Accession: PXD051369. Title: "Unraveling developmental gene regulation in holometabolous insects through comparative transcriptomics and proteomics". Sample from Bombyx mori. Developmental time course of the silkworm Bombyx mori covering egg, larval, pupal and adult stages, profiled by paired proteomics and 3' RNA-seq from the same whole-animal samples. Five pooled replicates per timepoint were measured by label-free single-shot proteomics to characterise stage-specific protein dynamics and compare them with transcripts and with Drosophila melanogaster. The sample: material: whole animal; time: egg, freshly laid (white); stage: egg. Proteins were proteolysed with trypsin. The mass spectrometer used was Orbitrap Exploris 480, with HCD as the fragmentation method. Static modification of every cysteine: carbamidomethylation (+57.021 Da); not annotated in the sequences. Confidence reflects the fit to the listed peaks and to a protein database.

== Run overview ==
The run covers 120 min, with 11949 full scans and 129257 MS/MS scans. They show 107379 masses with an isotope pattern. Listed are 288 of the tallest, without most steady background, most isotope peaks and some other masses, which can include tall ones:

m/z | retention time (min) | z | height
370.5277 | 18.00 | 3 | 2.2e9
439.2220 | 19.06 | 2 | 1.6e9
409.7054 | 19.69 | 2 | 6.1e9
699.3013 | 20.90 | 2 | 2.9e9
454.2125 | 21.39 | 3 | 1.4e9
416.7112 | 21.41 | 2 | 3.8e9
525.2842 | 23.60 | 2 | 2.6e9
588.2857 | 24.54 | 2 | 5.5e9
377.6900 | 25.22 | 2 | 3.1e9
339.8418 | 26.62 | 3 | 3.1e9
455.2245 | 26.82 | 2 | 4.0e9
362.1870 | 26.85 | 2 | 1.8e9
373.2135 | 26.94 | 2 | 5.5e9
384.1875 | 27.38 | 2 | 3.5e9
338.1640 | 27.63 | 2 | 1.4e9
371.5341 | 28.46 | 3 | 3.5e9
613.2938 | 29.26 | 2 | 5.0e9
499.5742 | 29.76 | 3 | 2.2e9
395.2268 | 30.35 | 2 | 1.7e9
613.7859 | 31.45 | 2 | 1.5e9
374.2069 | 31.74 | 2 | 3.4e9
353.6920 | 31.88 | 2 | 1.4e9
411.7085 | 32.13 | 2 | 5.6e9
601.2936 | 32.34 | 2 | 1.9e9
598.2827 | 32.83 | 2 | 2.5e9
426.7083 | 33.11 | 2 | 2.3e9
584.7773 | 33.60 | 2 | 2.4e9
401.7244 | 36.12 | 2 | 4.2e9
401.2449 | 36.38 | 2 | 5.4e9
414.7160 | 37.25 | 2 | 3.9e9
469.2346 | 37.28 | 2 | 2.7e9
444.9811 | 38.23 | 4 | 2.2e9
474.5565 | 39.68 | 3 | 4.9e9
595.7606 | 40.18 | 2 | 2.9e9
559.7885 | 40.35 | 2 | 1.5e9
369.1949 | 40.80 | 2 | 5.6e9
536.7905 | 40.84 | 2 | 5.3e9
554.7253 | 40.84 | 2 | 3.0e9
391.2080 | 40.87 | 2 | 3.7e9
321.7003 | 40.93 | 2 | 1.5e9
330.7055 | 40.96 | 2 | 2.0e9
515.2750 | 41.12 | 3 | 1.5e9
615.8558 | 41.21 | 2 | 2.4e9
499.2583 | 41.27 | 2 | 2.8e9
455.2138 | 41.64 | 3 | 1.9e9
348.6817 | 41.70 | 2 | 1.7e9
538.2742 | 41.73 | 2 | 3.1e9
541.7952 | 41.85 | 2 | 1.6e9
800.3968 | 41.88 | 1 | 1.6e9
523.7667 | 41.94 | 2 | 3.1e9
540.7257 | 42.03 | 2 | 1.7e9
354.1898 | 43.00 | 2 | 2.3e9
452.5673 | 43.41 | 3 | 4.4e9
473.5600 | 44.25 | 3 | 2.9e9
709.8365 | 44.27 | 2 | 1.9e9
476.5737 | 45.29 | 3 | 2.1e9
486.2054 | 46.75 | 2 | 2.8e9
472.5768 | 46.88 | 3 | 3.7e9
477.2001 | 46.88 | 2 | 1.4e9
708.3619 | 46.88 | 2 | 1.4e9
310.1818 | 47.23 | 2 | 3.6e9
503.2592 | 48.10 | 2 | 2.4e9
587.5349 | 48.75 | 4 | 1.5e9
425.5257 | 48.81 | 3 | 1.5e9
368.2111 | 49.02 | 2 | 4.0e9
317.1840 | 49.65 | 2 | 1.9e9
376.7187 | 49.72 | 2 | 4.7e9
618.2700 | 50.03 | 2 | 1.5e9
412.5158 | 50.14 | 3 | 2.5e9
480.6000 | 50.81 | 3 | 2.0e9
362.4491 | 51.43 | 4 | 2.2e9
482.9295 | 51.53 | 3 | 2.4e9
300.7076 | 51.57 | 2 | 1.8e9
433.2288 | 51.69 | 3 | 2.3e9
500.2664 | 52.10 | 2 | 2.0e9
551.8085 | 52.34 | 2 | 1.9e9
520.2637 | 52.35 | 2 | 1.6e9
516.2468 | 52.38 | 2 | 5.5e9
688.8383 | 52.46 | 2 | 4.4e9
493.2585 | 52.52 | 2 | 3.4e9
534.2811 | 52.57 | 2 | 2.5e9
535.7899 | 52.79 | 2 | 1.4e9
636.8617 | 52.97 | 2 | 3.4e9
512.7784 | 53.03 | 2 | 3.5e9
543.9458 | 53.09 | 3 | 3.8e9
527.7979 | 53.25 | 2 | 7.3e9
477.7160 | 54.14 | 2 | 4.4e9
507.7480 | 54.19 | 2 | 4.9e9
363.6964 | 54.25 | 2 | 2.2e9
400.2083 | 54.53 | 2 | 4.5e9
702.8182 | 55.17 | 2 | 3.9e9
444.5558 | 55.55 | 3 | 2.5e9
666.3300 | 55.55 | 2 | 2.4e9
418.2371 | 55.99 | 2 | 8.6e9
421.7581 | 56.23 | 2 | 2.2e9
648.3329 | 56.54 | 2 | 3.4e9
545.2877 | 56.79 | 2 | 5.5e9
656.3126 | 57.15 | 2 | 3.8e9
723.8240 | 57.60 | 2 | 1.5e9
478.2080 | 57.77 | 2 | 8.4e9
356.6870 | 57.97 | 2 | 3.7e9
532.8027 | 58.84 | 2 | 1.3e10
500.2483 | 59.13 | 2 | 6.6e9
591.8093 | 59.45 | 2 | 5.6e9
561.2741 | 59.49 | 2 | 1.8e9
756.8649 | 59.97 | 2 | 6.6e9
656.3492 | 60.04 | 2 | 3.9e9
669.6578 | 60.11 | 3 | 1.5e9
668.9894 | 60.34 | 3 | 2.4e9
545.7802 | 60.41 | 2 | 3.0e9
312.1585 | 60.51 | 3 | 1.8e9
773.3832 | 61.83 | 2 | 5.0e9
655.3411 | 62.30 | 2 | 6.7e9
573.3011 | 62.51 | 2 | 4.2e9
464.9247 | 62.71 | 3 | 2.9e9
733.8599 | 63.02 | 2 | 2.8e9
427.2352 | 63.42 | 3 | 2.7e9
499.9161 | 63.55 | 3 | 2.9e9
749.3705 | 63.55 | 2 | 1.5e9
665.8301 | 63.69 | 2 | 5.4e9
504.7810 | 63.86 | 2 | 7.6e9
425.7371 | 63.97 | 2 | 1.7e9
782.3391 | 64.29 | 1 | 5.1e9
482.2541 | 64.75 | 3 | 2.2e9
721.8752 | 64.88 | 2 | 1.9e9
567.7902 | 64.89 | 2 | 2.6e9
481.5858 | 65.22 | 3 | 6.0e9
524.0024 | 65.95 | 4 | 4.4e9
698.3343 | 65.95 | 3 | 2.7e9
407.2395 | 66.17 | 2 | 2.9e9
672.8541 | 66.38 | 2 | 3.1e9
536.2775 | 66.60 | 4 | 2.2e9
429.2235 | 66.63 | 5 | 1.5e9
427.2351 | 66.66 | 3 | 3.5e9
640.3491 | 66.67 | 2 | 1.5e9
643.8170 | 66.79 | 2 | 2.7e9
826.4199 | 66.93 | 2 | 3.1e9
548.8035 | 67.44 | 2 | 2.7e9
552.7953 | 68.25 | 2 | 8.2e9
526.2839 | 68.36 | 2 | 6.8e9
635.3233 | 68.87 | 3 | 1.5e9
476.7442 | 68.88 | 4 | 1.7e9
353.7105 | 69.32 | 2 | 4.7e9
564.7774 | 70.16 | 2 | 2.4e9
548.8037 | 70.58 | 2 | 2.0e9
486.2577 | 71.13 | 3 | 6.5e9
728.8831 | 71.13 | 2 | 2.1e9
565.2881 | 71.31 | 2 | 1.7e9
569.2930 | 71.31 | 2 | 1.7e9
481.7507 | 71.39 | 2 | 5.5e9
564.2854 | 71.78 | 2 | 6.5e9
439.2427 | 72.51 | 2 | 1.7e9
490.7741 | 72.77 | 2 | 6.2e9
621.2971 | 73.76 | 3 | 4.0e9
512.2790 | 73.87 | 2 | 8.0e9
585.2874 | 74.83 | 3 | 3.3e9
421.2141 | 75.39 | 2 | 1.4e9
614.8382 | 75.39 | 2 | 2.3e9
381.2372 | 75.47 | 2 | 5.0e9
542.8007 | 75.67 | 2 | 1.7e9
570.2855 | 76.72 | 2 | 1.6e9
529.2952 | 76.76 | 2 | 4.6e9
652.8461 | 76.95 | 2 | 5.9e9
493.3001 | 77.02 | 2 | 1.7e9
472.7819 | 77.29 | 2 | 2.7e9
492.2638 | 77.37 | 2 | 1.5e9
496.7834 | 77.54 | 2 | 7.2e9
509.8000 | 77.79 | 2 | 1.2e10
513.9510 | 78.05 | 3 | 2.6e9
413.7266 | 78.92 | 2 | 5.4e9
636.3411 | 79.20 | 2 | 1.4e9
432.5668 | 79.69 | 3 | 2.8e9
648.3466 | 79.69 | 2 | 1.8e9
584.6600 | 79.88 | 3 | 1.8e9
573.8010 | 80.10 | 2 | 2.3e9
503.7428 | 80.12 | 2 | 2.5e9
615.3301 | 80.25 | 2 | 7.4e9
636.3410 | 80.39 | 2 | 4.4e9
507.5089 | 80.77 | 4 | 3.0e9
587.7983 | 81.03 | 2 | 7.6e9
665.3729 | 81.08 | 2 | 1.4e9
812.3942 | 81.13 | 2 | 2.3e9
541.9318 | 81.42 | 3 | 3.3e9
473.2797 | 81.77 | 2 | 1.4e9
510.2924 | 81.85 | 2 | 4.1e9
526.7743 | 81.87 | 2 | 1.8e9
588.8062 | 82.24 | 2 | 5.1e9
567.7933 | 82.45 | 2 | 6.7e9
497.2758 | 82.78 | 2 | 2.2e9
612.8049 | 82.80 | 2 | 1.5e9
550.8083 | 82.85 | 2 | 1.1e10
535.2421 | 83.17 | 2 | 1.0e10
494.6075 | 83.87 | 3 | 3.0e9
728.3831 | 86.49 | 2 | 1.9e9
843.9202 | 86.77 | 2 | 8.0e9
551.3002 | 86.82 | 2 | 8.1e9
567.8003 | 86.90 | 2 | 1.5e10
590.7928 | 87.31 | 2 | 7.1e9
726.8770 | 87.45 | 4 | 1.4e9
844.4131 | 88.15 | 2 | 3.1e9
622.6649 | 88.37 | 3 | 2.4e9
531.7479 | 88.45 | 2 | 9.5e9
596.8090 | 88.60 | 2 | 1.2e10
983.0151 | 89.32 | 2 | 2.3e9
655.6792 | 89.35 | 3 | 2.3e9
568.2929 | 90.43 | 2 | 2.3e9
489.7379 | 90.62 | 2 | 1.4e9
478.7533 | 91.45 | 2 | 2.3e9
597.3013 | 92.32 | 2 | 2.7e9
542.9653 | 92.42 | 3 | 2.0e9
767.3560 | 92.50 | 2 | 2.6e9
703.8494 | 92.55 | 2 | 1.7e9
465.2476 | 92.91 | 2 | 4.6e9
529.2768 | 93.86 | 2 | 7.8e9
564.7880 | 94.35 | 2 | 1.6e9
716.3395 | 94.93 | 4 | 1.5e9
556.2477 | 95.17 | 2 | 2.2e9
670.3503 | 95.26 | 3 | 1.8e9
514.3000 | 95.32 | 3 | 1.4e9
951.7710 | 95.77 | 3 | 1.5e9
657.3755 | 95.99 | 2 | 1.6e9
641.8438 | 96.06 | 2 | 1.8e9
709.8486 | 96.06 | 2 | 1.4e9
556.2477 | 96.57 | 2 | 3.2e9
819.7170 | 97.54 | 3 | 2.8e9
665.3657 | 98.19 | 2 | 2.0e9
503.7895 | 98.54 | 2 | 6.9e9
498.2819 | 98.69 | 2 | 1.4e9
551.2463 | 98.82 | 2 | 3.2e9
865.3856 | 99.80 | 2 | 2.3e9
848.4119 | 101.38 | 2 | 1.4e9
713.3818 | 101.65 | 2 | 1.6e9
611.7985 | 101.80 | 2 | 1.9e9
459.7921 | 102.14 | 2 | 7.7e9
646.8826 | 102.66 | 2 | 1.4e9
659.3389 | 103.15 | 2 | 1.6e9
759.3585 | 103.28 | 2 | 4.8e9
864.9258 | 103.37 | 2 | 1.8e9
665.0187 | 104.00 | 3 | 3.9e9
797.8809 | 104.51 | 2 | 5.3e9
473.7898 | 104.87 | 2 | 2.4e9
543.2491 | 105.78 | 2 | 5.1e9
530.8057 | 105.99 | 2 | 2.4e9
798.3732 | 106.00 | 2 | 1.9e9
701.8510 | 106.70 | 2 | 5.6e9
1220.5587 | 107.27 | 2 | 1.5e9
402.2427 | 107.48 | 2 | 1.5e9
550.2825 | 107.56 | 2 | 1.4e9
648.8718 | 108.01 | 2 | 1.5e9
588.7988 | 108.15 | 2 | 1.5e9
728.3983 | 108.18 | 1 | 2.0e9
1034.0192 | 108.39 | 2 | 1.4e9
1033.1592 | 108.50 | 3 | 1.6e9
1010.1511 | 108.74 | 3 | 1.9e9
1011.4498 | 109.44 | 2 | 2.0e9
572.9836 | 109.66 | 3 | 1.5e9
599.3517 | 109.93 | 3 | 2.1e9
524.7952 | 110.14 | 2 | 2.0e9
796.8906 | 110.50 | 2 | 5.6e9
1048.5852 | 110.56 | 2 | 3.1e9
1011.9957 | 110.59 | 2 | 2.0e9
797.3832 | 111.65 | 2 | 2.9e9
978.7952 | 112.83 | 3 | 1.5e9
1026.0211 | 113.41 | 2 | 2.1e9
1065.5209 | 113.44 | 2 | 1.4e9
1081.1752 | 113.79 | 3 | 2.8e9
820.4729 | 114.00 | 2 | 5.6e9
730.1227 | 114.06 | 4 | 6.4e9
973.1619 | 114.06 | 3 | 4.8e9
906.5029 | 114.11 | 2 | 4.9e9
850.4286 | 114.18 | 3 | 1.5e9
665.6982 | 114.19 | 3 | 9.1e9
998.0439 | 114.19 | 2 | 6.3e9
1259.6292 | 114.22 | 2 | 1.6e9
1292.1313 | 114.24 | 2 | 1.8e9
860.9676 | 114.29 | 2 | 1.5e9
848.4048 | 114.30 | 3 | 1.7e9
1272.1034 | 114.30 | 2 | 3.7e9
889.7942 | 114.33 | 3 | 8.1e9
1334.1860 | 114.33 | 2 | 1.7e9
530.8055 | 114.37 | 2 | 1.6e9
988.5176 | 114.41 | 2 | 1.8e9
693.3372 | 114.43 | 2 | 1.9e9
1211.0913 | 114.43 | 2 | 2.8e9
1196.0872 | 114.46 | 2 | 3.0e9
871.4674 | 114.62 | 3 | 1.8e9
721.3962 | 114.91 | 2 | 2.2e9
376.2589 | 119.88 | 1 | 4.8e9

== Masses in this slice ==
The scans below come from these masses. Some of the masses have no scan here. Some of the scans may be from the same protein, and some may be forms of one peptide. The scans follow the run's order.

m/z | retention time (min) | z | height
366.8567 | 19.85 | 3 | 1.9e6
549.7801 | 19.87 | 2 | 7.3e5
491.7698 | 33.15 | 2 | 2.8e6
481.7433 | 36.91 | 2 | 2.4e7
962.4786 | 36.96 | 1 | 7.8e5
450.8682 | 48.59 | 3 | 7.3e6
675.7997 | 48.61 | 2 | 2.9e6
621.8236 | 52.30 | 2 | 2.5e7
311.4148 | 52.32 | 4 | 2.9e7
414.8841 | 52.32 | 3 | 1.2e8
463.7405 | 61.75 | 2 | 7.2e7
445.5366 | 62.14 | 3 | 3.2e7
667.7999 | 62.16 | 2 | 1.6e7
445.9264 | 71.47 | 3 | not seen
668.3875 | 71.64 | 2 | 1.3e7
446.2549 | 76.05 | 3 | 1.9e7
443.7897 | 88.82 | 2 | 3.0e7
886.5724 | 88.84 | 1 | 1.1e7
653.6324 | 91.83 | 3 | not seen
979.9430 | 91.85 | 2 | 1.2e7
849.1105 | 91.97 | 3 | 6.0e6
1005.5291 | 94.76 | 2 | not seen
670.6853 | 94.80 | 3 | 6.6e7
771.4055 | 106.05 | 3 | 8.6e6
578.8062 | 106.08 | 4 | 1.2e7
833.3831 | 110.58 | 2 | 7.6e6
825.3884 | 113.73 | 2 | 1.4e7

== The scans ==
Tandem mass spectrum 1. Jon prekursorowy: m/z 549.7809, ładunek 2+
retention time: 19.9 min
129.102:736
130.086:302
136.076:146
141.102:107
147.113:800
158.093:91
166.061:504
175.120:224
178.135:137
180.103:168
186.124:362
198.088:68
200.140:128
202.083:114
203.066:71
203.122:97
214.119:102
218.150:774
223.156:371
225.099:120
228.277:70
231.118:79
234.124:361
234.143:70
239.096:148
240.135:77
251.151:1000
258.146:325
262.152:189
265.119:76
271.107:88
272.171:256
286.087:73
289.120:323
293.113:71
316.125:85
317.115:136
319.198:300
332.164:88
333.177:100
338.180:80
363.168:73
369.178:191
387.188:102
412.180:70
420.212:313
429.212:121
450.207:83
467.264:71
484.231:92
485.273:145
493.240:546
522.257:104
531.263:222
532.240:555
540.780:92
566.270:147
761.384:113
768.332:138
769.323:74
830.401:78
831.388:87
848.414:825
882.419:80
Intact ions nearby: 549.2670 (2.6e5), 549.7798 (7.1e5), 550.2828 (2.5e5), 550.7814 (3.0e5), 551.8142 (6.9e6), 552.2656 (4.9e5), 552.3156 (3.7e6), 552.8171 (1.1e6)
Assignment: LHSNNISDAK [confident, 99%]
Peak assignments: 129.102: y1-18, 130.086: y1-17, 147.113: y1, 200.140: y2-18, 202.083: int SN, 203.066: int SD, 218.150: y2, 223.156: a2, 225.099: int HS, 251.151: b2, 258.146: y5-18^2+, 316.125: int SNN, 333.177: y3, 338.180: b3, 387.188: int ISDA, 420.212: y4, 429.212: int SNNI, 484.231: y9-18^2+, 493.240: y9^2+, 540.780: precursor-18^2+, 566.270: b5, 761.384: y7, 830.401: y8-18, 831.388: y8-17, 848.414: y8

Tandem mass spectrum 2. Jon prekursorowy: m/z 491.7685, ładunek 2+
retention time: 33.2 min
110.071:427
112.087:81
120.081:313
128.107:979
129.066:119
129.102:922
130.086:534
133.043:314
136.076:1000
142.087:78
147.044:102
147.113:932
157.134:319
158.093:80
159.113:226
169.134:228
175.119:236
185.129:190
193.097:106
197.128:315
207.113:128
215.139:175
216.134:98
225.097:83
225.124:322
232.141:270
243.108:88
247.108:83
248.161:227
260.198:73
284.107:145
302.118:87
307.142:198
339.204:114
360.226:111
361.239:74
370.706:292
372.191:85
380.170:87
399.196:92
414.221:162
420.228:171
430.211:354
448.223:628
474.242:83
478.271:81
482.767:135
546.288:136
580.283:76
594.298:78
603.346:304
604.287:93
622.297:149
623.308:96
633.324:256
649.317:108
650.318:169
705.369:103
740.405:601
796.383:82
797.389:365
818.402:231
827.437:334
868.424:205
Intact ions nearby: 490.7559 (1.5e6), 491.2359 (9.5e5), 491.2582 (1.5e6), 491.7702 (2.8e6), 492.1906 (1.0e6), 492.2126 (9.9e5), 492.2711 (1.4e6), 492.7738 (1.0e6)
Assignment: (+42.01)-LSHNQLTK [fairly confident, 85%]; or something else [doubtful, 15%]
Peak assignments: 110.071: imm H, 128.107: a1, 129.102: y1-18, 130.086: y1-17, 147.113: y1, 215.139: a2, 225.124: b2-18, 248.161: y2, 370.706: y6^2+, 380.170: int HNQ, 414.221: y7^2+, 482.767: precursor-18^2+, 594.298: a5, 603.346: y5, 604.287: b5-18, 622.297: b5, 740.405: y6, 827.437: y7

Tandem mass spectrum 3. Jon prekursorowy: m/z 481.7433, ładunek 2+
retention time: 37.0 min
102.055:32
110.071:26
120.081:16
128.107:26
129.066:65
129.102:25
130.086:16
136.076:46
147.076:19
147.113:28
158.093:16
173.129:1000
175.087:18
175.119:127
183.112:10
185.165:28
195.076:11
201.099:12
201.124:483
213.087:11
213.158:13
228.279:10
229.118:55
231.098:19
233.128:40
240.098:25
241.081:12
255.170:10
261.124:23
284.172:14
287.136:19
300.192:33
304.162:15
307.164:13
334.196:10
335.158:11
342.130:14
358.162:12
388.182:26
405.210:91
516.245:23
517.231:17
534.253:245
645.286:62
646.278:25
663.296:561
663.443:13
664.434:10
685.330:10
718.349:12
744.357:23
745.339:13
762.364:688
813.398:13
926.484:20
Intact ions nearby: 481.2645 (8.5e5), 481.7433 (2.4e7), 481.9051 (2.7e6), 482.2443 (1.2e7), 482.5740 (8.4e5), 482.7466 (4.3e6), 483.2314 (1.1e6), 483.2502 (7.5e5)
Assignment: SLVEETER [confident, 99%]
Peak assignments: 102.055: imm E, 158.093: y1-17, 173.129: a2, 175.119: y1, 183.112: b2-18, 185.165: int LV-28, 201.124: b2, 213.087: int ET-18, 213.158: int LV, 229.118: int VE, 231.098: int ET, 287.136: y2-17, 300.192: b3, 304.162: y2, 358.162: int VEE, 388.182: y3-17, 405.210: y3, 516.245: y4-18, 517.231: y4-17, 534.253: y4, 645.286: y5-18, 663.296: y5, 744.357: y6-18, 745.339: y6-17, 762.364: y6

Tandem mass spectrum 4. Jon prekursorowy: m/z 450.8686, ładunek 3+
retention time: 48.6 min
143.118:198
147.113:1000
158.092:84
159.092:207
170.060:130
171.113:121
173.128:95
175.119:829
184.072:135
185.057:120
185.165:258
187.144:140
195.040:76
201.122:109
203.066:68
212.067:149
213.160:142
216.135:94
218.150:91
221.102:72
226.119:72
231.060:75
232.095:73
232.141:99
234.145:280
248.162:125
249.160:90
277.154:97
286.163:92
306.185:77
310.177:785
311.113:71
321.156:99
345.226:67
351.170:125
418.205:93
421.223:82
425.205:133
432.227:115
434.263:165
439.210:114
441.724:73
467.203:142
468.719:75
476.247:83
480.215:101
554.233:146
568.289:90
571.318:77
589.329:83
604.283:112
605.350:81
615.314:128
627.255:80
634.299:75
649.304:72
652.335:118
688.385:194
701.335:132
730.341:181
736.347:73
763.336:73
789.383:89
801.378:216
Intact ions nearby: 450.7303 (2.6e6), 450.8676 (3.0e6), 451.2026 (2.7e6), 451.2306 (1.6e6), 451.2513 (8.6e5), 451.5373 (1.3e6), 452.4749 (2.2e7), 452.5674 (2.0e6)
Assignment: NNWM(+15.99)HNLDYK [confident, 99%]
Peak assignments: 147.113: y1, 159.092: imm W, 212.067: b2-17, 310.177: y2, 425.205: y3, 468.719: y7^2+, 652.335: y5, 789.383: y6

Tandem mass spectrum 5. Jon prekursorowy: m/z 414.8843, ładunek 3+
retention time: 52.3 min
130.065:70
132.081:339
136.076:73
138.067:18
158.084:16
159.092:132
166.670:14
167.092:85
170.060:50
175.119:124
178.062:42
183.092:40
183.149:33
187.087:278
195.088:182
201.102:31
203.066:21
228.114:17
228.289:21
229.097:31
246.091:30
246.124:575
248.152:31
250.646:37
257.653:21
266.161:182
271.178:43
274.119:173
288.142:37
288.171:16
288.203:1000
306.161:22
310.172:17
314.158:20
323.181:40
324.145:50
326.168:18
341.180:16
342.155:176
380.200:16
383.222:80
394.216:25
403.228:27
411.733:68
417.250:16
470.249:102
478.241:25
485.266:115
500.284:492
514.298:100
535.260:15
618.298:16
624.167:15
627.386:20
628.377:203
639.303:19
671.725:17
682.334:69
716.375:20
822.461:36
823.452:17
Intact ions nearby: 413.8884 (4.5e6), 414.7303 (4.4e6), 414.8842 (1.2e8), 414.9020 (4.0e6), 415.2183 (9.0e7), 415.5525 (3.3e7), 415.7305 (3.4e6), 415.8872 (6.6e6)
Assignment: SWFGHKPDLR [confident, 99%]
Peak assignments: 159.092: imm W, 167.092: int GH-28, 175.119: y1, 195.088: int GH, 246.124: a2, 250.646: y4^2+, 266.161: int HK, 271.178: y2-17, 274.119: b2, 288.203: y2, 323.181: int GHK, 326.168: int PDL, 341.180: int KPD, 342.155: int FGH, 383.222: y6^2+, 403.228: y3, 411.733: y7^2+, 470.249: int FGHK, 478.241: int HKPD, 485.266: y8^2+, 500.284: y4, 628.377: y5, 822.461: y7

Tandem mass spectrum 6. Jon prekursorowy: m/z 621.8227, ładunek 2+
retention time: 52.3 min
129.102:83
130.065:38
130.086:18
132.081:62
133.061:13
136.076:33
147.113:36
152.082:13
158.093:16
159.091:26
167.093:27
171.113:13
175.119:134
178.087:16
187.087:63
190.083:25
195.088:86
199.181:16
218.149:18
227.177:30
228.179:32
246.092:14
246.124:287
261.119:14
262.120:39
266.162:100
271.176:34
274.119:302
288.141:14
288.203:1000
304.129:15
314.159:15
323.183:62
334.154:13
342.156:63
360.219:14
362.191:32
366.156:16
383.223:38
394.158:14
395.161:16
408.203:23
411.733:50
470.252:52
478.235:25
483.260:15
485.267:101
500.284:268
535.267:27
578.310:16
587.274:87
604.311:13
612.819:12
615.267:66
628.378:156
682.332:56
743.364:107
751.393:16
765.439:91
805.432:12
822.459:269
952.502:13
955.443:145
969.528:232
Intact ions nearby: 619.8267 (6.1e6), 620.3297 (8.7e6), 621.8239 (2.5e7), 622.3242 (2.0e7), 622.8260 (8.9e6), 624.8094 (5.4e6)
Same neutral mass as scan 5, at another charge and at about the same time. The peaks in common include scan 5's y1, y2, y4, y5, y6^2+, y7, y7^2+ and y8^2+.
Assignment: SWFGHKPDLR [confident, 99%]
Peak assignments: 158.093: y1-17, 159.091: imm W, 167.093: int GH-28, 175.119: y1, 195.088: int GH, 246.124: a2, 266.162: int HK, 271.176: y2-17, 274.119: b2, 288.203: y2, 323.183: int GHK, 334.154: int WF, 342.156: int FGH, 383.223: y6^2+, 411.733: y7^2+, 470.252: int FGHK, 483.260: y4-17, 485.267: y8^2+, 500.284: y4, 578.310: y9^2+, 587.274: a5, 612.819: precursor-18^2+, 615.267: b5, 628.378: y5, 743.364: b6, 765.439: y6, 805.432: y7-17, 822.459: y7, 952.502: y8-17, 955.443: b8, 969.528: y8

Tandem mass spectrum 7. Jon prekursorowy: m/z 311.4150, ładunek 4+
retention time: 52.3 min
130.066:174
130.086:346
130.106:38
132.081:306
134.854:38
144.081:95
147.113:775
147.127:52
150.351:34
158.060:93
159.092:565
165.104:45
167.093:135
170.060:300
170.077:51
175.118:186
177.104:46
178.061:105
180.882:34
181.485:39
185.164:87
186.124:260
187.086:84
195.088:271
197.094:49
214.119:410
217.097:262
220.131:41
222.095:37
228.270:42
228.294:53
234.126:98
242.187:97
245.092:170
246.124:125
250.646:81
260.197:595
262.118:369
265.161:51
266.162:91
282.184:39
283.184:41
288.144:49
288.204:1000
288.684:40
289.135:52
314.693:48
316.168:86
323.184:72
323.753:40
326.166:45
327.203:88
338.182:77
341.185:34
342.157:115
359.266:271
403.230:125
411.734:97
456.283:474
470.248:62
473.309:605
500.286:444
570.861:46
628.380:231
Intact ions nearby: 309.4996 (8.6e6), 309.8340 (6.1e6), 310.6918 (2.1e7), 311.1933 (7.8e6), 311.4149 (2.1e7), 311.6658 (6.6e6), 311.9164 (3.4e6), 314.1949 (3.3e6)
The same neutral mass as scan 6, at another charge and at about the same time. Recurring here: that scan's y1, y2, y4, y5 and y7^2+.
Assignment: SWFGHKPDLR [confident, 99%]
Peak assignments: 159.092: imm W, 175.118: y1, 246.124: a2, 250.646: y4^2+, 288.204: y2, 314.693: y5^2+, 323.184: int GHK, 341.185: int KPD, 342.157: int FGH, 403.230: y3, 411.734: y7^2+, 500.286: y4, 628.380: y5

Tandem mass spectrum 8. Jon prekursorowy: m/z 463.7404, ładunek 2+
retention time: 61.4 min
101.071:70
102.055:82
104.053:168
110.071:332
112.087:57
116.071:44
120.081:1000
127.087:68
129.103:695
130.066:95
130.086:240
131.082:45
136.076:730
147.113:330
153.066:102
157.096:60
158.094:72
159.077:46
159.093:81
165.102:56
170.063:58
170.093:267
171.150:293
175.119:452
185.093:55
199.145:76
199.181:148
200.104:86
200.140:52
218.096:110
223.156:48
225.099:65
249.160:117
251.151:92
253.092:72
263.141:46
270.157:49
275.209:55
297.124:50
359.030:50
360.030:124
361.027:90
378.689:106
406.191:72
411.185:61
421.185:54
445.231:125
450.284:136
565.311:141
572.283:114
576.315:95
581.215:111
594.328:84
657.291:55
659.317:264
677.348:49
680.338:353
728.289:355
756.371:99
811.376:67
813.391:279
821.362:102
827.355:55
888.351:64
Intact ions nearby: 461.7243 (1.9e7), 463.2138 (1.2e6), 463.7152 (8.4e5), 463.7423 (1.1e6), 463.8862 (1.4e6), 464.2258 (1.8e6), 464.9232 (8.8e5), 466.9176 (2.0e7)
Assignment: IGPSSFYR [confident, 99%]
Peak assignments: 112.087: imm R-17, 120.081: imm F, 136.076: imm Y, 158.094: y1-17, 175.119: y1, 378.689: y6^2+, 572.283: y4, 659.317: y5, 756.371: y6, 813.391: y7

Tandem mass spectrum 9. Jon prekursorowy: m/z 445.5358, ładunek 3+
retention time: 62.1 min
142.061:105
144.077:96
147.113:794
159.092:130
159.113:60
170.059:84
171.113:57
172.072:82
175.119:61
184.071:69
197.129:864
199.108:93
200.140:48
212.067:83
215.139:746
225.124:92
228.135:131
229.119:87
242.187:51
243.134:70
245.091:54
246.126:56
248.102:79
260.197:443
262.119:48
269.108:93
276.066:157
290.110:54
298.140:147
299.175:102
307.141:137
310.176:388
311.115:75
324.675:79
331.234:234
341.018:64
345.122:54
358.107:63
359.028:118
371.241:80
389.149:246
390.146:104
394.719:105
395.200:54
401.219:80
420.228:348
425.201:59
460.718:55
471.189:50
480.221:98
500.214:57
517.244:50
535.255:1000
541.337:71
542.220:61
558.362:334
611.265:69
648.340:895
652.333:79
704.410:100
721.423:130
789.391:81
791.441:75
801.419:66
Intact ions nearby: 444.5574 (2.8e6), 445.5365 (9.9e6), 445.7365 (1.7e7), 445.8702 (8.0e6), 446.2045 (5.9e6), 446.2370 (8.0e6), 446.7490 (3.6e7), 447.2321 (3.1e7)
Compared with scan 4, this peptide measures about 16.00 Da lighter. Shared peaks include that scan's y1, y2, y3, y5 and y6. Shifted by that mass, divided by the ion's charge: that scan's y7^2+ to 460.718.
Assignment: NNWMHNLDYK [confident, 99%]
Peak assignments: 147.113: y1, 159.092: imm W, 212.067: b2-17, 310.176: y2, 395.200: y6^2+, 425.201: y3, 460.718: y7^2+, 652.333: y5, 789.391: y6

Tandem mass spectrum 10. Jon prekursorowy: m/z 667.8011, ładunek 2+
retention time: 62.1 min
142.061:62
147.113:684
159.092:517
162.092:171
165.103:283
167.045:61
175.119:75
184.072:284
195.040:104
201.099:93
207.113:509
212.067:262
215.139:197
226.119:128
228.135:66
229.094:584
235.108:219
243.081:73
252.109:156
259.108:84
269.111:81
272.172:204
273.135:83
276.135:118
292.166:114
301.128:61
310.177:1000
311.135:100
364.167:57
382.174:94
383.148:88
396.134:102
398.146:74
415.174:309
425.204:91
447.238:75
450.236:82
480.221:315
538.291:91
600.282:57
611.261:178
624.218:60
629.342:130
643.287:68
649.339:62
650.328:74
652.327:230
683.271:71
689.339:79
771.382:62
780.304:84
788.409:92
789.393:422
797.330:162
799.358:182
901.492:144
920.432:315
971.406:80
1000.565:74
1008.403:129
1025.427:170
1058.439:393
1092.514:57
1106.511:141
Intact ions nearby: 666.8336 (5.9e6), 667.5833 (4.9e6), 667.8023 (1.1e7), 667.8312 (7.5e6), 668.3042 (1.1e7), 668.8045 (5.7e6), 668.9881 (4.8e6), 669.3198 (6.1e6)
The same neutral mass as scan 9, at another charge and at about the same time. Shared peaks include that scan's y1, y2, y3, y5 and y6.
Assignment: NNWMHNLDYK [confident, 99%]
Peak assignments: 147.113: y1, 159.092: imm W, 201.099: a2, 212.067: b2-17, 228.135: int NL, 229.094: b2, 252.109: int HN, 273.135: int NW-28, 292.166: y2-18, 301.128: int NW, 310.177: y2, 383.148: int MHN, 398.146: b3-17, 415.174: b3, 425.204: y3, 480.221: int HNLD, 538.291: y4, 652.327: y5, 683.271: b5, 771.382: y6-18, 789.393: y6, 920.432: y7, 1008.403: b8-17, 1025.427: b8, 1106.511: y8
Probable co-eluting peptide: FSFSPQEQNHQVTHVIVNQHYK/4 at m/z 667.58, with 235.108: b2, 382.174: b3, 447.238: y3, 689.339: y5, 788.409: y6, 901.492: y7, 1000.565: y8

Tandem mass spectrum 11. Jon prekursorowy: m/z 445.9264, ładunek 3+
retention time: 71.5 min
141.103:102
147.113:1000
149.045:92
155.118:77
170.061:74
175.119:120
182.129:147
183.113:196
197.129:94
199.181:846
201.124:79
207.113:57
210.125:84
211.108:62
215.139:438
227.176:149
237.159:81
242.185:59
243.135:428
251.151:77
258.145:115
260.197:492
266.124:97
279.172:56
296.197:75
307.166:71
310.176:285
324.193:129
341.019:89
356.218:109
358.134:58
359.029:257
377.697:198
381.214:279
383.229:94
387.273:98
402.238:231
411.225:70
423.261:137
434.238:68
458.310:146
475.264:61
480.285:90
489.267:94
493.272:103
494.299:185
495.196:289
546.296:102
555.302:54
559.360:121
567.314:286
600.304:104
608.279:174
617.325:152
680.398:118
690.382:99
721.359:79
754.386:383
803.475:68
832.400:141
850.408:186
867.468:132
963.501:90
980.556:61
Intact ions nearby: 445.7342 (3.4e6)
Assignment: LIELIHQNDLK [confident, 99%]
Peak assignments: 147.113: y1, 199.181: a2, 227.176: b2, 242.185: y2-18, 260.197: y2, 356.218: b3, 358.134: int QND, 377.697: y6^2+, 434.238: y7^2+, 489.267: y4, 495.196: int HQND, 546.296: y9-18^2+, 555.302: y9^2+, 600.304: y5-17, 617.325: y5, 754.386: y6, 867.468: y7, 980.556: y8

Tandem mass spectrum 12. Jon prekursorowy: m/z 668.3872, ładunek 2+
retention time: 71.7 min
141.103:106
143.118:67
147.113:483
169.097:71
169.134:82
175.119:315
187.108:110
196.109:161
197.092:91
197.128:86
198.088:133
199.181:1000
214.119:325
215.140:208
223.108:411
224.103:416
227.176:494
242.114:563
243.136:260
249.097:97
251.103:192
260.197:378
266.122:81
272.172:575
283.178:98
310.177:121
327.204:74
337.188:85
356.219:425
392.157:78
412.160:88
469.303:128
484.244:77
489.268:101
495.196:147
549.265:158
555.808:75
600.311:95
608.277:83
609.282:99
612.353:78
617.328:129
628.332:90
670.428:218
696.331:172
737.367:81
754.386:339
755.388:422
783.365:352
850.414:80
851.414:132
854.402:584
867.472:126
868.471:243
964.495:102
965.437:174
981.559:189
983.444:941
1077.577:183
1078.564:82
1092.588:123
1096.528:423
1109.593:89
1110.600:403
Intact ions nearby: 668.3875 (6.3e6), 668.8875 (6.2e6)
Same neutral mass as scan 11, in a different charge state and at about the same time. Recurring here: that scan's b2, b3, y1, y2, y4, y5, y6 and y7.
Assignment: LIELIHQNDLK [confident, 99%]
Peak assignments: 147.113: y1, 199.181: a2, 227.176: b2, 260.197: y2, 356.219: b3, 469.303: b4, 489.268: y4, 495.196: int HQND, 617.328: y5, 754.386: y6, 867.472: y7, 1109.593: y9

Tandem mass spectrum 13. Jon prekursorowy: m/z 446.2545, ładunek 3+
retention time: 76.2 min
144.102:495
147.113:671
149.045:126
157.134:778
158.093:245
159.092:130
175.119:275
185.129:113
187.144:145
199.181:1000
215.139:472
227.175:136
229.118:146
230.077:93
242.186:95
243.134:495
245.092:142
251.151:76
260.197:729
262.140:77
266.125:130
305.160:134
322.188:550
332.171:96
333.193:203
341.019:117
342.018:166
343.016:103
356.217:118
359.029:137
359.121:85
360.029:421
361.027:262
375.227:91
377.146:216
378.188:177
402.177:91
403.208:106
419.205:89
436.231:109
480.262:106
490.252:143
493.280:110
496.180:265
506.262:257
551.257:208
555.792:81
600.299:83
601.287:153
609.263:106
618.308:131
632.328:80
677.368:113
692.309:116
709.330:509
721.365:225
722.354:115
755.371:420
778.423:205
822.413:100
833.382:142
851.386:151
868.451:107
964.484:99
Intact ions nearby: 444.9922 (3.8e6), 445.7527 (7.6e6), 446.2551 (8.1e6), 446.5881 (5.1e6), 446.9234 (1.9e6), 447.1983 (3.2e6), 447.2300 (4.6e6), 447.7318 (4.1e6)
Against scan 12, the neutral mass is about 0.98 Da heavier. Shared peaks include that scan's b2, b3, y1 and y2. Moved by the same mass: that scan's y4 to 490.252, y5 to 618.308, y6 to 755.371, y7 to 868.451.
Assignment: LIELIHQN(+0.98)DLK [confident, 98%]
Peak assignments: 147.113: y1, 199.181: a2, 227.175: b2, 242.186: y2-18, 260.197: y2, 356.217: b3, 359.121: int QN(+0.98)D, 375.227: y3, 378.188: y6^2+, 490.252: y4, 493.280: int ELIH, 496.180: int HQN(+0.98)D, 555.792: y9^2+, 600.299: y5-18, 601.287: y5-17, 618.308: y5, 755.371: y6, 868.451: y7

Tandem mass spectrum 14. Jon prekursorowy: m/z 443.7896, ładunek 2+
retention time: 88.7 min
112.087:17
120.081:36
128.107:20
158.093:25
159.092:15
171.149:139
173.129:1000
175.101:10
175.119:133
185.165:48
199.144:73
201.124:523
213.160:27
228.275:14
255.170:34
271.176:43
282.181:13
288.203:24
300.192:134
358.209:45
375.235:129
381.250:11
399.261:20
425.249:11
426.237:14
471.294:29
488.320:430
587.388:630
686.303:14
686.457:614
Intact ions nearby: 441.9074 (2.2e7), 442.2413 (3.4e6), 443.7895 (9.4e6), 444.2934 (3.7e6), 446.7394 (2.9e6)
Assignment: SLVVLSLR [confident, 99%]
Peak assignments: 112.087: imm R-17, 158.093: y1-17, 171.149: int VV-28, 173.129: a2, 175.119: y1, 185.165: int LV-28, 199.144: int VV, 201.124: b2, 213.160: int LV, 271.176: y2-17, 282.181: b3-18, 288.203: y2, 300.192: b3, 358.209: y3-17, 375.235: y3, 381.250: b4-18, 399.261: b4, 471.294: y4-17, 488.320: y4, 587.388: y5, 686.457: y6

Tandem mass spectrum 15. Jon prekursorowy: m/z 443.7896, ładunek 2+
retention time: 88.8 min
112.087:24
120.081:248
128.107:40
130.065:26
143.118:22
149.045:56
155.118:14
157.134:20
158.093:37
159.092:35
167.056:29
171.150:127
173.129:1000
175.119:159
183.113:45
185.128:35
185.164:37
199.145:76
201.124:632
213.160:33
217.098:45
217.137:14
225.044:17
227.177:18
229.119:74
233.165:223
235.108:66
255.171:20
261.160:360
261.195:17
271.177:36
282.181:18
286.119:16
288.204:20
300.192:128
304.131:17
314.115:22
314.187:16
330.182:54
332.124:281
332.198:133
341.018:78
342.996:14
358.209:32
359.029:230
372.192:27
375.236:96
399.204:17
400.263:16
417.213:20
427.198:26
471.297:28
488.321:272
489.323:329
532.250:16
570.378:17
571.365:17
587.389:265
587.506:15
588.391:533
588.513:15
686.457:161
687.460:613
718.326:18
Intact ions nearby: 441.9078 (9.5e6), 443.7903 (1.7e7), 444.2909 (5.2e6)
Same precursor as scan 14 and at about the same time. Shared peaks include scan 14's b2, b3, y1, y2, y3, y4, y5 and y6.
Assignment: SLVVLSLR [confident, 99%]
Peak assignments: 112.087: imm R-17, 158.093: y1-17, 171.150: int VV-28, 173.129: a2, 175.119: y1, 183.113: b2-18, 185.164: int LV-28, 199.145: int VV, 201.124: b2, 213.160: int LV, 271.177: y2-17, 282.181: b3-18, 288.204: y2, 300.192: b3, 358.209: y3-17, 375.236: y3, 471.297: y4-17, 488.321: y4, 587.389: y5, 686.457: y6

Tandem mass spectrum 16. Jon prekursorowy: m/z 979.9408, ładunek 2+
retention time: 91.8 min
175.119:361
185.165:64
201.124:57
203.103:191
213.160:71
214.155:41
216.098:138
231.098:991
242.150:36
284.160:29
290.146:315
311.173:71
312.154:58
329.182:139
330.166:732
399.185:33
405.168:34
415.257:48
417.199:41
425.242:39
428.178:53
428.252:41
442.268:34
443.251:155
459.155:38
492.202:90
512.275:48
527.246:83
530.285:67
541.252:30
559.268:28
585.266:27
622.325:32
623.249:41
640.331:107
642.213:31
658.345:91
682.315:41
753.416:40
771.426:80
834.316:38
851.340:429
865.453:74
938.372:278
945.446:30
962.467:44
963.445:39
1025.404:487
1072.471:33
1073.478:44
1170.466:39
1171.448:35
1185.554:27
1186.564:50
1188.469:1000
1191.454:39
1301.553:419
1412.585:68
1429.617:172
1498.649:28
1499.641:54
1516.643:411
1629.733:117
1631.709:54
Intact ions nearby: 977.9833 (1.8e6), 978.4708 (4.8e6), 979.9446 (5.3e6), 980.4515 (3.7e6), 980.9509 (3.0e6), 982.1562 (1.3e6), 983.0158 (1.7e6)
Assignment: TEVLSQIYSSPMMSDDR [fairly confident, 90%]
Peak assignments: 175.119: y1, 185.165: int VL-28, 201.124: int LS, 203.103: a2, 213.160: int VL, 214.155: int QI-28, 216.098: int SQ, 231.098: b2, 242.150: int QI, 290.146: y2, 311.173: int LSQ-18, 312.154: b3-18, 329.182: int LSQ, 330.166: b3, 415.257: a4, 425.242: b4-18, 428.252: int VLSQ, 442.268: int LSQI, 443.251: b4, 492.202: y4, 512.275: b5-18, 530.285: b5, 623.249: y5, 640.331: b6-18, 658.345: b6, 753.416: b7-18, 771.426: b7, 834.316: y7-17, 851.340: y7, 938.372: y8, 1025.404: y9, 1170.466: y10-18, 1171.448: y10-17, 1188.469: y10, 1301.553: y11, 1412.585: y12-17, 1429.617: y12, 1516.643: y13, 1629.733: y14

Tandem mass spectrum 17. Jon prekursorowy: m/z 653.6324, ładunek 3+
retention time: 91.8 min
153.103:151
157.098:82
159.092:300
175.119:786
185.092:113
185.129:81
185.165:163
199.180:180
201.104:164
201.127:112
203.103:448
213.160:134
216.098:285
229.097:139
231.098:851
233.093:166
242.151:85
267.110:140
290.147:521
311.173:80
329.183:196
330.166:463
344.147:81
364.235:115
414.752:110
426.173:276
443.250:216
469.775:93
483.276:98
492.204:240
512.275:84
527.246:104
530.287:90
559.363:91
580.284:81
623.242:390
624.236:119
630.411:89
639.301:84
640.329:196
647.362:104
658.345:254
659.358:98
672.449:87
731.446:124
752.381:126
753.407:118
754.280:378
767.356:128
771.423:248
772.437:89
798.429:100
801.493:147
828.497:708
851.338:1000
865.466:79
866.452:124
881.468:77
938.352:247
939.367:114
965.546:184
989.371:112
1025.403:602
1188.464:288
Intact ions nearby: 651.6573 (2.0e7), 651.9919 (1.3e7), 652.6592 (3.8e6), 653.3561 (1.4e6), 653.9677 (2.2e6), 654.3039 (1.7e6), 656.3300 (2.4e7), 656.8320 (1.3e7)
The same neutral mass as scan 16, at another charge and at about the same time. Shared peaks include that scan's b7, y1, y2, y4, y5, y7, y9 and y10.
Assignment: TEVLSQIYSSPMMSDDR [confident, 99%]
Peak assignments: 157.098: int SP-28, 175.119: y1, 185.092: int SP, 185.165: int VL-28, 203.103: a2, 213.160: int VL, 216.098: int SQ, 231.098: b2, 242.151: int QI, 290.147: y2, 311.173: int LSQ-18, 329.183: int LSQ, 330.166: b3, 426.173: y7^2+, 443.250: b4, 492.204: y4, 512.275: b5-18, 530.287: b5, 623.242: y5, 640.329: b6-18, 658.345: b6, 753.407: b7-18, 754.280: y6, 771.423: b7, 851.338: y7, 1025.403: y9, 1188.464: y10

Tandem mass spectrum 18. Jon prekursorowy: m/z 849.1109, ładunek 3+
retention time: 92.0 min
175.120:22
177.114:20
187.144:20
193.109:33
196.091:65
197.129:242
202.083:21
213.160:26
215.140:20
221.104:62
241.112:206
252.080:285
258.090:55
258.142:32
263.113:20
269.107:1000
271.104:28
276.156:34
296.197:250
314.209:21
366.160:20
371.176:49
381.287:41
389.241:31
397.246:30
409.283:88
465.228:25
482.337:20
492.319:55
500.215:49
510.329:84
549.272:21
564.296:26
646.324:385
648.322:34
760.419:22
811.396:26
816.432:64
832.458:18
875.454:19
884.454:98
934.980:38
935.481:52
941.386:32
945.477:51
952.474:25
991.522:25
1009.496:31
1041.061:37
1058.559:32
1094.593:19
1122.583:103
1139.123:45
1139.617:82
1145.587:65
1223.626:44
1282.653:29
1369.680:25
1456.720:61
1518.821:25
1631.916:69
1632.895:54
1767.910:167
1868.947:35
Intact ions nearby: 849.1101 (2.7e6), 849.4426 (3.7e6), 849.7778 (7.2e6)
Assignment: MHPVVLTPTISSHSIEGIPCIEK [confident, 99%]
Peak assignments: 187.144: int LT-28, 197.129: int PV, 213.160: int VL, 215.140: int LT, 241.112: a2, 258.090: int PC, 258.142: y2-18, 269.107: b2, 276.156: y2, 296.197: int PVV, 314.209: int VLT, 366.160: b3, 371.176: int IPC, 389.241: y3, 409.283: int PVVL, 465.228: b4, 500.215: int PCIE, 510.329: int PVVLT, 549.272: y4, 564.296: b5, 646.324: y5, 760.419: b7-18, 816.432: y7, 875.454: y16-18^2+, 884.454: y16^2+, 934.980: y17^2+, 935.481: y17^2+ iso1, 945.477: y8, 991.522: y18^2+, 1041.061: y19^2+, 1058.559: y9, 1139.123: y21^2+, 1139.617: y21^2+ iso1, 1145.587: y10, 1282.653: y11, 1369.680: y12, 1456.720: y13, 1767.910: y16, 1868.947: y17

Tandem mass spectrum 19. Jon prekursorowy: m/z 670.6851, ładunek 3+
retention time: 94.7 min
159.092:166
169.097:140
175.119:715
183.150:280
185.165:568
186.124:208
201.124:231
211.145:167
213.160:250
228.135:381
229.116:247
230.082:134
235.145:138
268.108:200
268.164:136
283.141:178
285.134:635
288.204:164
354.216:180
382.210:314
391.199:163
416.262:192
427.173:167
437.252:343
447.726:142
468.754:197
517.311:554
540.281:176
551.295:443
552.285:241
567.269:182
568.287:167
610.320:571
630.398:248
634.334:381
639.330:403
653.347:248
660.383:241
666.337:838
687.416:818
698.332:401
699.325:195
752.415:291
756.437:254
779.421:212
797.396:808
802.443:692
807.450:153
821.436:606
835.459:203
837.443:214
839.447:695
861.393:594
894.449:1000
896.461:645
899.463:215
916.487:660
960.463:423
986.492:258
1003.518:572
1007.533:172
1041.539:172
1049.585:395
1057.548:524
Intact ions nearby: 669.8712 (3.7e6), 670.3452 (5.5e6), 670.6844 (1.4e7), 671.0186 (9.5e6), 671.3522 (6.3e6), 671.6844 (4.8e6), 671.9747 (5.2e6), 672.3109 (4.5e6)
Assignment: FHPAGGVLDLSNN(+0.98)GLTQLR [confident, 99%]
Peak assignments: 175.119: y1, 283.141: int PAGG, 285.134: b2, 288.204: y2, 382.210: int PAGGV, 416.262: y3, 447.726: b9^2+, 517.311: y4, 567.269: b6, 630.398: y5, 666.337: b7, 687.416: y6, 779.421: b8, 802.443: y7, 894.449: b9, 899.463: y8-17, 916.487: y8, 986.492: y9-17, 1003.518: y9, 1007.533: b10

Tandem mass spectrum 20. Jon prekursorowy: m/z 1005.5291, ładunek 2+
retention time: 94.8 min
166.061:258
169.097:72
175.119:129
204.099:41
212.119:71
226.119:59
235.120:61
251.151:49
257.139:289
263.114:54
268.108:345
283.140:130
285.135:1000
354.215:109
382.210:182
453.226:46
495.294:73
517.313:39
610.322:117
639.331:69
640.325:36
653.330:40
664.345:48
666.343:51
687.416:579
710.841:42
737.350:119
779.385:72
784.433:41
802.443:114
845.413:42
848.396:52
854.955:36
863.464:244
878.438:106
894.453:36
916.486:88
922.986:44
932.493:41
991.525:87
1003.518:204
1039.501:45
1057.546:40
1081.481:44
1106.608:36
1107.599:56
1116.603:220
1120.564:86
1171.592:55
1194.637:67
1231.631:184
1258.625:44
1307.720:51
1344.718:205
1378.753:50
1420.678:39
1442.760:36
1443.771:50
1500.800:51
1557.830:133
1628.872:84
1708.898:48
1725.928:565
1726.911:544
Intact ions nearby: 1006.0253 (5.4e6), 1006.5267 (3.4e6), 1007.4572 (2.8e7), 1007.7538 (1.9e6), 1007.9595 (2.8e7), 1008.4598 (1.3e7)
Same neutral mass as scan 19, in a different charge state and at about the same time. The peaks in common include scan 19's b7, b9, y1, y4, y6, y7, y8 and y9.
Assignment: FHPAGGVLDLSNN(+0.98)GLTQLR [confident, 99%]
Peak assignments: 169.097: int PA, 175.119: y1, 226.119: int PAG, 235.120: int HP, 257.139: a2, 283.140: int PAGG, 285.135: b2, 382.210: int PAGGV, 453.226: b4, 495.294: int PAGGVL, 517.313: y4, 664.345: y12-17^2+, 666.343: b7, 687.416: y6, 784.433: y7-18, 802.443: y7, 854.955: y17-17^2+, 863.464: y17^2+, 894.453: b9, 916.486: y8, 922.986: y18-18^2+, 1003.518: y9, 1116.603: y10, 1231.631: y11, 1344.718: y12, 1443.771: y13, 1500.800: y14, 1557.830: y15, 1628.872: y16, 1708.898: y17-17, 1725.928: y17

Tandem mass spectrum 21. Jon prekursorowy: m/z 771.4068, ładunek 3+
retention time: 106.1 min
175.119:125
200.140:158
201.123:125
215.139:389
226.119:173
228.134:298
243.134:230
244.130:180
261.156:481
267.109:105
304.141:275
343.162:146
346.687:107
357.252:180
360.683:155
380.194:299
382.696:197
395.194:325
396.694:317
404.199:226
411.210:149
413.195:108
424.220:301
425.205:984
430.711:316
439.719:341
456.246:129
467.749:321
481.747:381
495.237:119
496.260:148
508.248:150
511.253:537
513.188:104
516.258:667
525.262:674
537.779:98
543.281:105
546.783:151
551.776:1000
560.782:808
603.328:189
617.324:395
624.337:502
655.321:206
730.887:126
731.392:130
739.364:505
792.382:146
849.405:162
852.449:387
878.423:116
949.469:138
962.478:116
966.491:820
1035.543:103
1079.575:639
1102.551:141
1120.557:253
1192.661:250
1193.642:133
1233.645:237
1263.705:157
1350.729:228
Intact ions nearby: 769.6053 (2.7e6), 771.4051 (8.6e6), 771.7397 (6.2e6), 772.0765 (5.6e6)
Assignment: IEHGAFHGLSALLNLDLSYNK [confident, 99%]
Peak assignments: 200.140: int LN-28, 201.123: int LS, 215.139: a2, 228.134: int LN, 243.134: b2, 244.130: y2-17, 261.156: y2, 267.109: int EH, 343.162: int NLD, 380.194: b3, 396.694: b7^2+, 413.195: int HGAF, 424.220: y3, 425.205: b8^2+, 456.246: int LNLD, 481.747: b9^2+, 508.248: b5, 511.253: y4, 516.258: b10-18^2+, 525.262: b10^2+, 551.776: b11-18^2+, 560.782: b11^2+, 617.324: b12^2+, 624.337: y5, 655.321: b6, 730.887: b14^2+, 731.392: b14^2+ iso1, 739.364: y6, 792.382: b7, 849.405: b8, 852.449: y7, 949.469: y8-17, 962.478: b9, 966.491: y8, 1035.543: y19^2+, 1079.575: y9, 1102.551: b11-18, 1120.557: b11, 1192.661: y10, 1233.645: b12, 1263.705: y11, 1350.729: y12

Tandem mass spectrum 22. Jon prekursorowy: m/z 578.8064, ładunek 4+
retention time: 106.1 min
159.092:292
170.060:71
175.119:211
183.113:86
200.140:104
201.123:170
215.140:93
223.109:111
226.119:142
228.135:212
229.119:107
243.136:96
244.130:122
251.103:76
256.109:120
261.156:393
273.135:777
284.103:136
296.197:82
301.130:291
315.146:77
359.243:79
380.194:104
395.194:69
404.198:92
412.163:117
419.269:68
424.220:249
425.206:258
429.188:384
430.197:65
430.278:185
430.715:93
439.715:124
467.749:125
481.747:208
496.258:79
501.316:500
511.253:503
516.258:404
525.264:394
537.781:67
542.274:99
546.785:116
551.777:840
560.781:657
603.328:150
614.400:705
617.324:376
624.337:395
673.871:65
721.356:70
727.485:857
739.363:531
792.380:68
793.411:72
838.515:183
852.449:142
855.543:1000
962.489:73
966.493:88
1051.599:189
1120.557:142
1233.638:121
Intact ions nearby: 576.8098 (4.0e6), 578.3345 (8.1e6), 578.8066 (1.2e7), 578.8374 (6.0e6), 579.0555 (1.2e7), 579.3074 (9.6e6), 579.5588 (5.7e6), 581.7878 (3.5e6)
The same neutral mass as scan 21, at another charge and at about the same time. Shared peaks include that scan's b12^2+, y2, y3, y4, y5, y6, y7 and y8.
Assignment: IEHGAFHGLSALLNLDLSYNK [confident, 99%]
Peak assignments: 183.113: int LS-18, 200.140: int LN-28, 201.123: int LS, 215.140: a2, 223.109: int SY-28, 228.135: int LN, 229.119: int LD, 243.136: b2, 244.130: y2-17, 251.103: int SY, 261.156: y2, 380.194: b3, 424.220: y3, 425.206: b8^2+, 481.747: b9^2+, 511.253: y4, 516.258: b10-18^2+, 525.264: b10^2+, 551.777: b11-18^2+, 560.781: b11^2+, 617.324: b12^2+, 624.337: y5, 673.871: b13^2+, 721.356: y6-18, 739.363: y6, 792.380: b7, 852.449: y7, 962.489: b9, 966.493: y8, 1120.557: b11, 1233.638: b12
Probable co-eluting peptide: NWQLLAAALR/2 at m/z 578.33, with 175.119: y1, 301.130: b2, 359.243: y3, 429.188: b3, 430.278: y4, 501.316: y5, 542.274: b4, 614.400: y6, 727.485: y7, 855.543: y8

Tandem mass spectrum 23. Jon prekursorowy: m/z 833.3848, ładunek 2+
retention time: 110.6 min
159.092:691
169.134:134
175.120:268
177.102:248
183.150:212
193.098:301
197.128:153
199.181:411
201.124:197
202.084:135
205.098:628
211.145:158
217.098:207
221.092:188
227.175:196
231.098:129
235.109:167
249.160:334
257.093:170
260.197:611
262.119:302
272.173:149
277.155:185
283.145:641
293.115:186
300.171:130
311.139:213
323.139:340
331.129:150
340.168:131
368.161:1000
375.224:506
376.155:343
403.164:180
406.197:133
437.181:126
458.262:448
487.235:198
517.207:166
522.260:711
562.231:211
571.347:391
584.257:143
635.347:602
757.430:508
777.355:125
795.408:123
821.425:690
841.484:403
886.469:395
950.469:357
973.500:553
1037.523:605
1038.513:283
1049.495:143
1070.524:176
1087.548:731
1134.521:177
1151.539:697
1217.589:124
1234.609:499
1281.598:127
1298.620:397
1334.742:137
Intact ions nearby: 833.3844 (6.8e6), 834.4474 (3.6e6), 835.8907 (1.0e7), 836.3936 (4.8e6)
Assignment: FGYFNSEWLM(+15.99)DLK [confident, 99%]
Peak assignments: 159.092: imm W, 177.102: a2, 205.098: b2, 260.197: y2, 340.168: a3, 368.161: b3, 375.224: y3, 376.155: int LM(+15.99)D, 403.164: int SEW, 458.262: y4-64, 517.207: int NSEW, 522.260: y4, 562.231: int WLM(+15.99)D, 571.347: y5-64, 635.347: y5, 757.430: y6-64, 821.425: y6, 886.469: y7-64, 950.469: y7, 973.500: y8-64, 1087.548: y9-64, 1134.521: y9-17, 1151.539: y9, 1234.609: y10-64, 1298.620: y10

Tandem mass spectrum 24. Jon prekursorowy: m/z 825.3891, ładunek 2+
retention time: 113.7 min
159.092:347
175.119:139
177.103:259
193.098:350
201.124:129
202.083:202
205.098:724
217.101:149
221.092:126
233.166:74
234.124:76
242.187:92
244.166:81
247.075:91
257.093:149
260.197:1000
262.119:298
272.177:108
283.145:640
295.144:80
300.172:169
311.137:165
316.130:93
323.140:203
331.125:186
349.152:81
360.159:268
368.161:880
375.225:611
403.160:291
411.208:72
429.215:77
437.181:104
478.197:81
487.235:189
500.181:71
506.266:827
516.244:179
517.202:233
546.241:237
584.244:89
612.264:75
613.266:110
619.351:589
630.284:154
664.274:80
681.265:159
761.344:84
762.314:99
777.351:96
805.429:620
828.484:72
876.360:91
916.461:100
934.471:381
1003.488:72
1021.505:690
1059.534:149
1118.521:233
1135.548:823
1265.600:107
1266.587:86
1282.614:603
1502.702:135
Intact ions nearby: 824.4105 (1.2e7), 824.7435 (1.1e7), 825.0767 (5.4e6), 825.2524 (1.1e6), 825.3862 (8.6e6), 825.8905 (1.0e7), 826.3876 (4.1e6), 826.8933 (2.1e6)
Compared with scan 23, the neutral mass is about 15.99 Da lighter. Recurring here: that scan's b2, b3, y2 and y3. Shifted by that mass: scan 23's y4 to 506.266, y5 to 619.351, y6 to 805.429, y7 to 934.471, y9 to 1135.548.
Assignment: FGYFNSEWLMDLK [confident, 99%]
Peak assignments: 159.092: imm W, 177.103: a2, 193.098: int GY-28, 202.083: int NS, 205.098: b2, 221.092: int GY, 234.124: int FN-28, 242.187: y2-18, 247.075: int MD, 260.197: y2, 262.119: int FN, 272.177: int WL-28, 283.145: int YF-28, 300.172: int WL, 311.137: int YF, 316.130: int EW, 331.125: int NSE, 349.152: int FNS, 360.159: int LMD, 368.161: b3, 375.225: y3, 403.160: int SEW, 429.215: int EWL, 478.197: int FNSE, 506.266: y4, 516.244: int SEWL, 517.202: int NSEW, 546.241: int WLMD, 619.351: y5, 805.429: y6, 916.461: y7-18, 934.471: y7, 1003.488: y8-18, 1021.505: y8, 1118.521: y9-17, 1135.548: y9, 1265.600: y10-17, 1282.614: y10, 1502.702: y12

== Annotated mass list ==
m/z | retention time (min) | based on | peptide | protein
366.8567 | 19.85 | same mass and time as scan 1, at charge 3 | LHSNNISDAK | Uncharacterized protein (A0A8R1WG48)
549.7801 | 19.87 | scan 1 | LHSNNISDAK | Uncharacterized protein (A0A8R1WG48)
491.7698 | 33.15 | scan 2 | (+42.01)-LSHNQLTK | Uncharacterized protein (A0A8R1WG48)
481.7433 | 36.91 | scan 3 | SLVEETER | Uncharacterized protein (A0A8R1WG48)
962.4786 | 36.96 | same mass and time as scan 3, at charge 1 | SLVEETER | Uncharacterized protein (A0A8R1WG48)
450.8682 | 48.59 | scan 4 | NNWM(+15.99)HNLDYK | Uncharacterized protein (A0A8R1WG48)
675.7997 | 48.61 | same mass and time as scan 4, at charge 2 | NNWM(+15.99)HNLDYK | Uncharacterized protein (A0A8R1WG48)
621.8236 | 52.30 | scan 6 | SWFGHKPDLR | Uncharacterized protein (A0A8R1WG48)
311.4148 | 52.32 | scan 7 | SWFGHKPDLR | Uncharacterized protein (A0A8R1WG48)
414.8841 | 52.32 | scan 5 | SWFGHKPDLR | Uncharacterized protein (A0A8R1WG48)
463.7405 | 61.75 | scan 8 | IGPSSFYR | Uncharacterized protein (A0A8R1WG48)
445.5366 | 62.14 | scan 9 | NNWMHNLDYK | Uncharacterized protein (A0A8R1WG48)
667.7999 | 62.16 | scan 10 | NNWMHNLDYK | Uncharacterized protein (A0A8R1WG48)
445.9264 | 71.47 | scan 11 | LIELIHQNDLK | Uncharacterized protein (A0A8R1WG48)
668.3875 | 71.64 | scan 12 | LIELIHQNDLK | Uncharacterized protein (A0A8R1WG48)
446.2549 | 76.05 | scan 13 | LIELIHQN(+0.98)DLK | Uncharacterized protein (A0A8R1WG48)
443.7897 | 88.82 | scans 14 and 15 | SLVVLSLR | Uncharacterized protein (A0A8R1WG48)
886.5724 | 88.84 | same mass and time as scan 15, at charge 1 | SLVVLSLR | Uncharacterized protein (A0A8R1WG48)
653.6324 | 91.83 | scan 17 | TEVLSQIYSSPMMSDDR | Uncharacterized protein (A0A8R1WG48)
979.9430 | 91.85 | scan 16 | TEVLSQIYSSPMMSDDR | Uncharacterized protein (A0A8R1WG48)
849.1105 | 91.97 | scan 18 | MHPVVLTPTISSHSIEGIPCIEK | Uncharacterized protein (A0A8R1WG48)
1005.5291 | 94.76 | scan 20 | FHPAGGVLDLSNN(+0.98)GLTQLR | Uncharacterized protein (A0A8R1WG48)
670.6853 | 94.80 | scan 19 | FHPAGGVLDLSNN(+0.98)GLTQLR | Uncharacterized protein (A0A8R1WG48)
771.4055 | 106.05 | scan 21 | IEHGAFHGLSALLNLDLSYNK | Uncharacterized protein (A0A8R1WG48)
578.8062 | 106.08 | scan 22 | IEHGAFHGLSALLNLDLSYNK | Uncharacterized protein (A0A8R1WG48)
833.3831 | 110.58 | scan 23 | FGYFNSEWLM(+15.99)DLK | Uncharacterized protein (A0A8R1WG48)
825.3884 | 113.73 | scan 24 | FGYFNSEWLMDLK | Uncharacterized protein (A0A8R1WG48)

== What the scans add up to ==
- Scans 1, 2, 3, 4, 5, 6, 7, 8, 9, 10, 11, 12, 13, 14, 15, 16, 17, 18, 19, 20, 21, 22, 23 and 24: 13 peptides of Uncharacterized protein (A0A8R1WG48). These scans cover residues 451-469, 483-503, 539-546, 555-624, 651-690 and 716-723 of its 726 residues.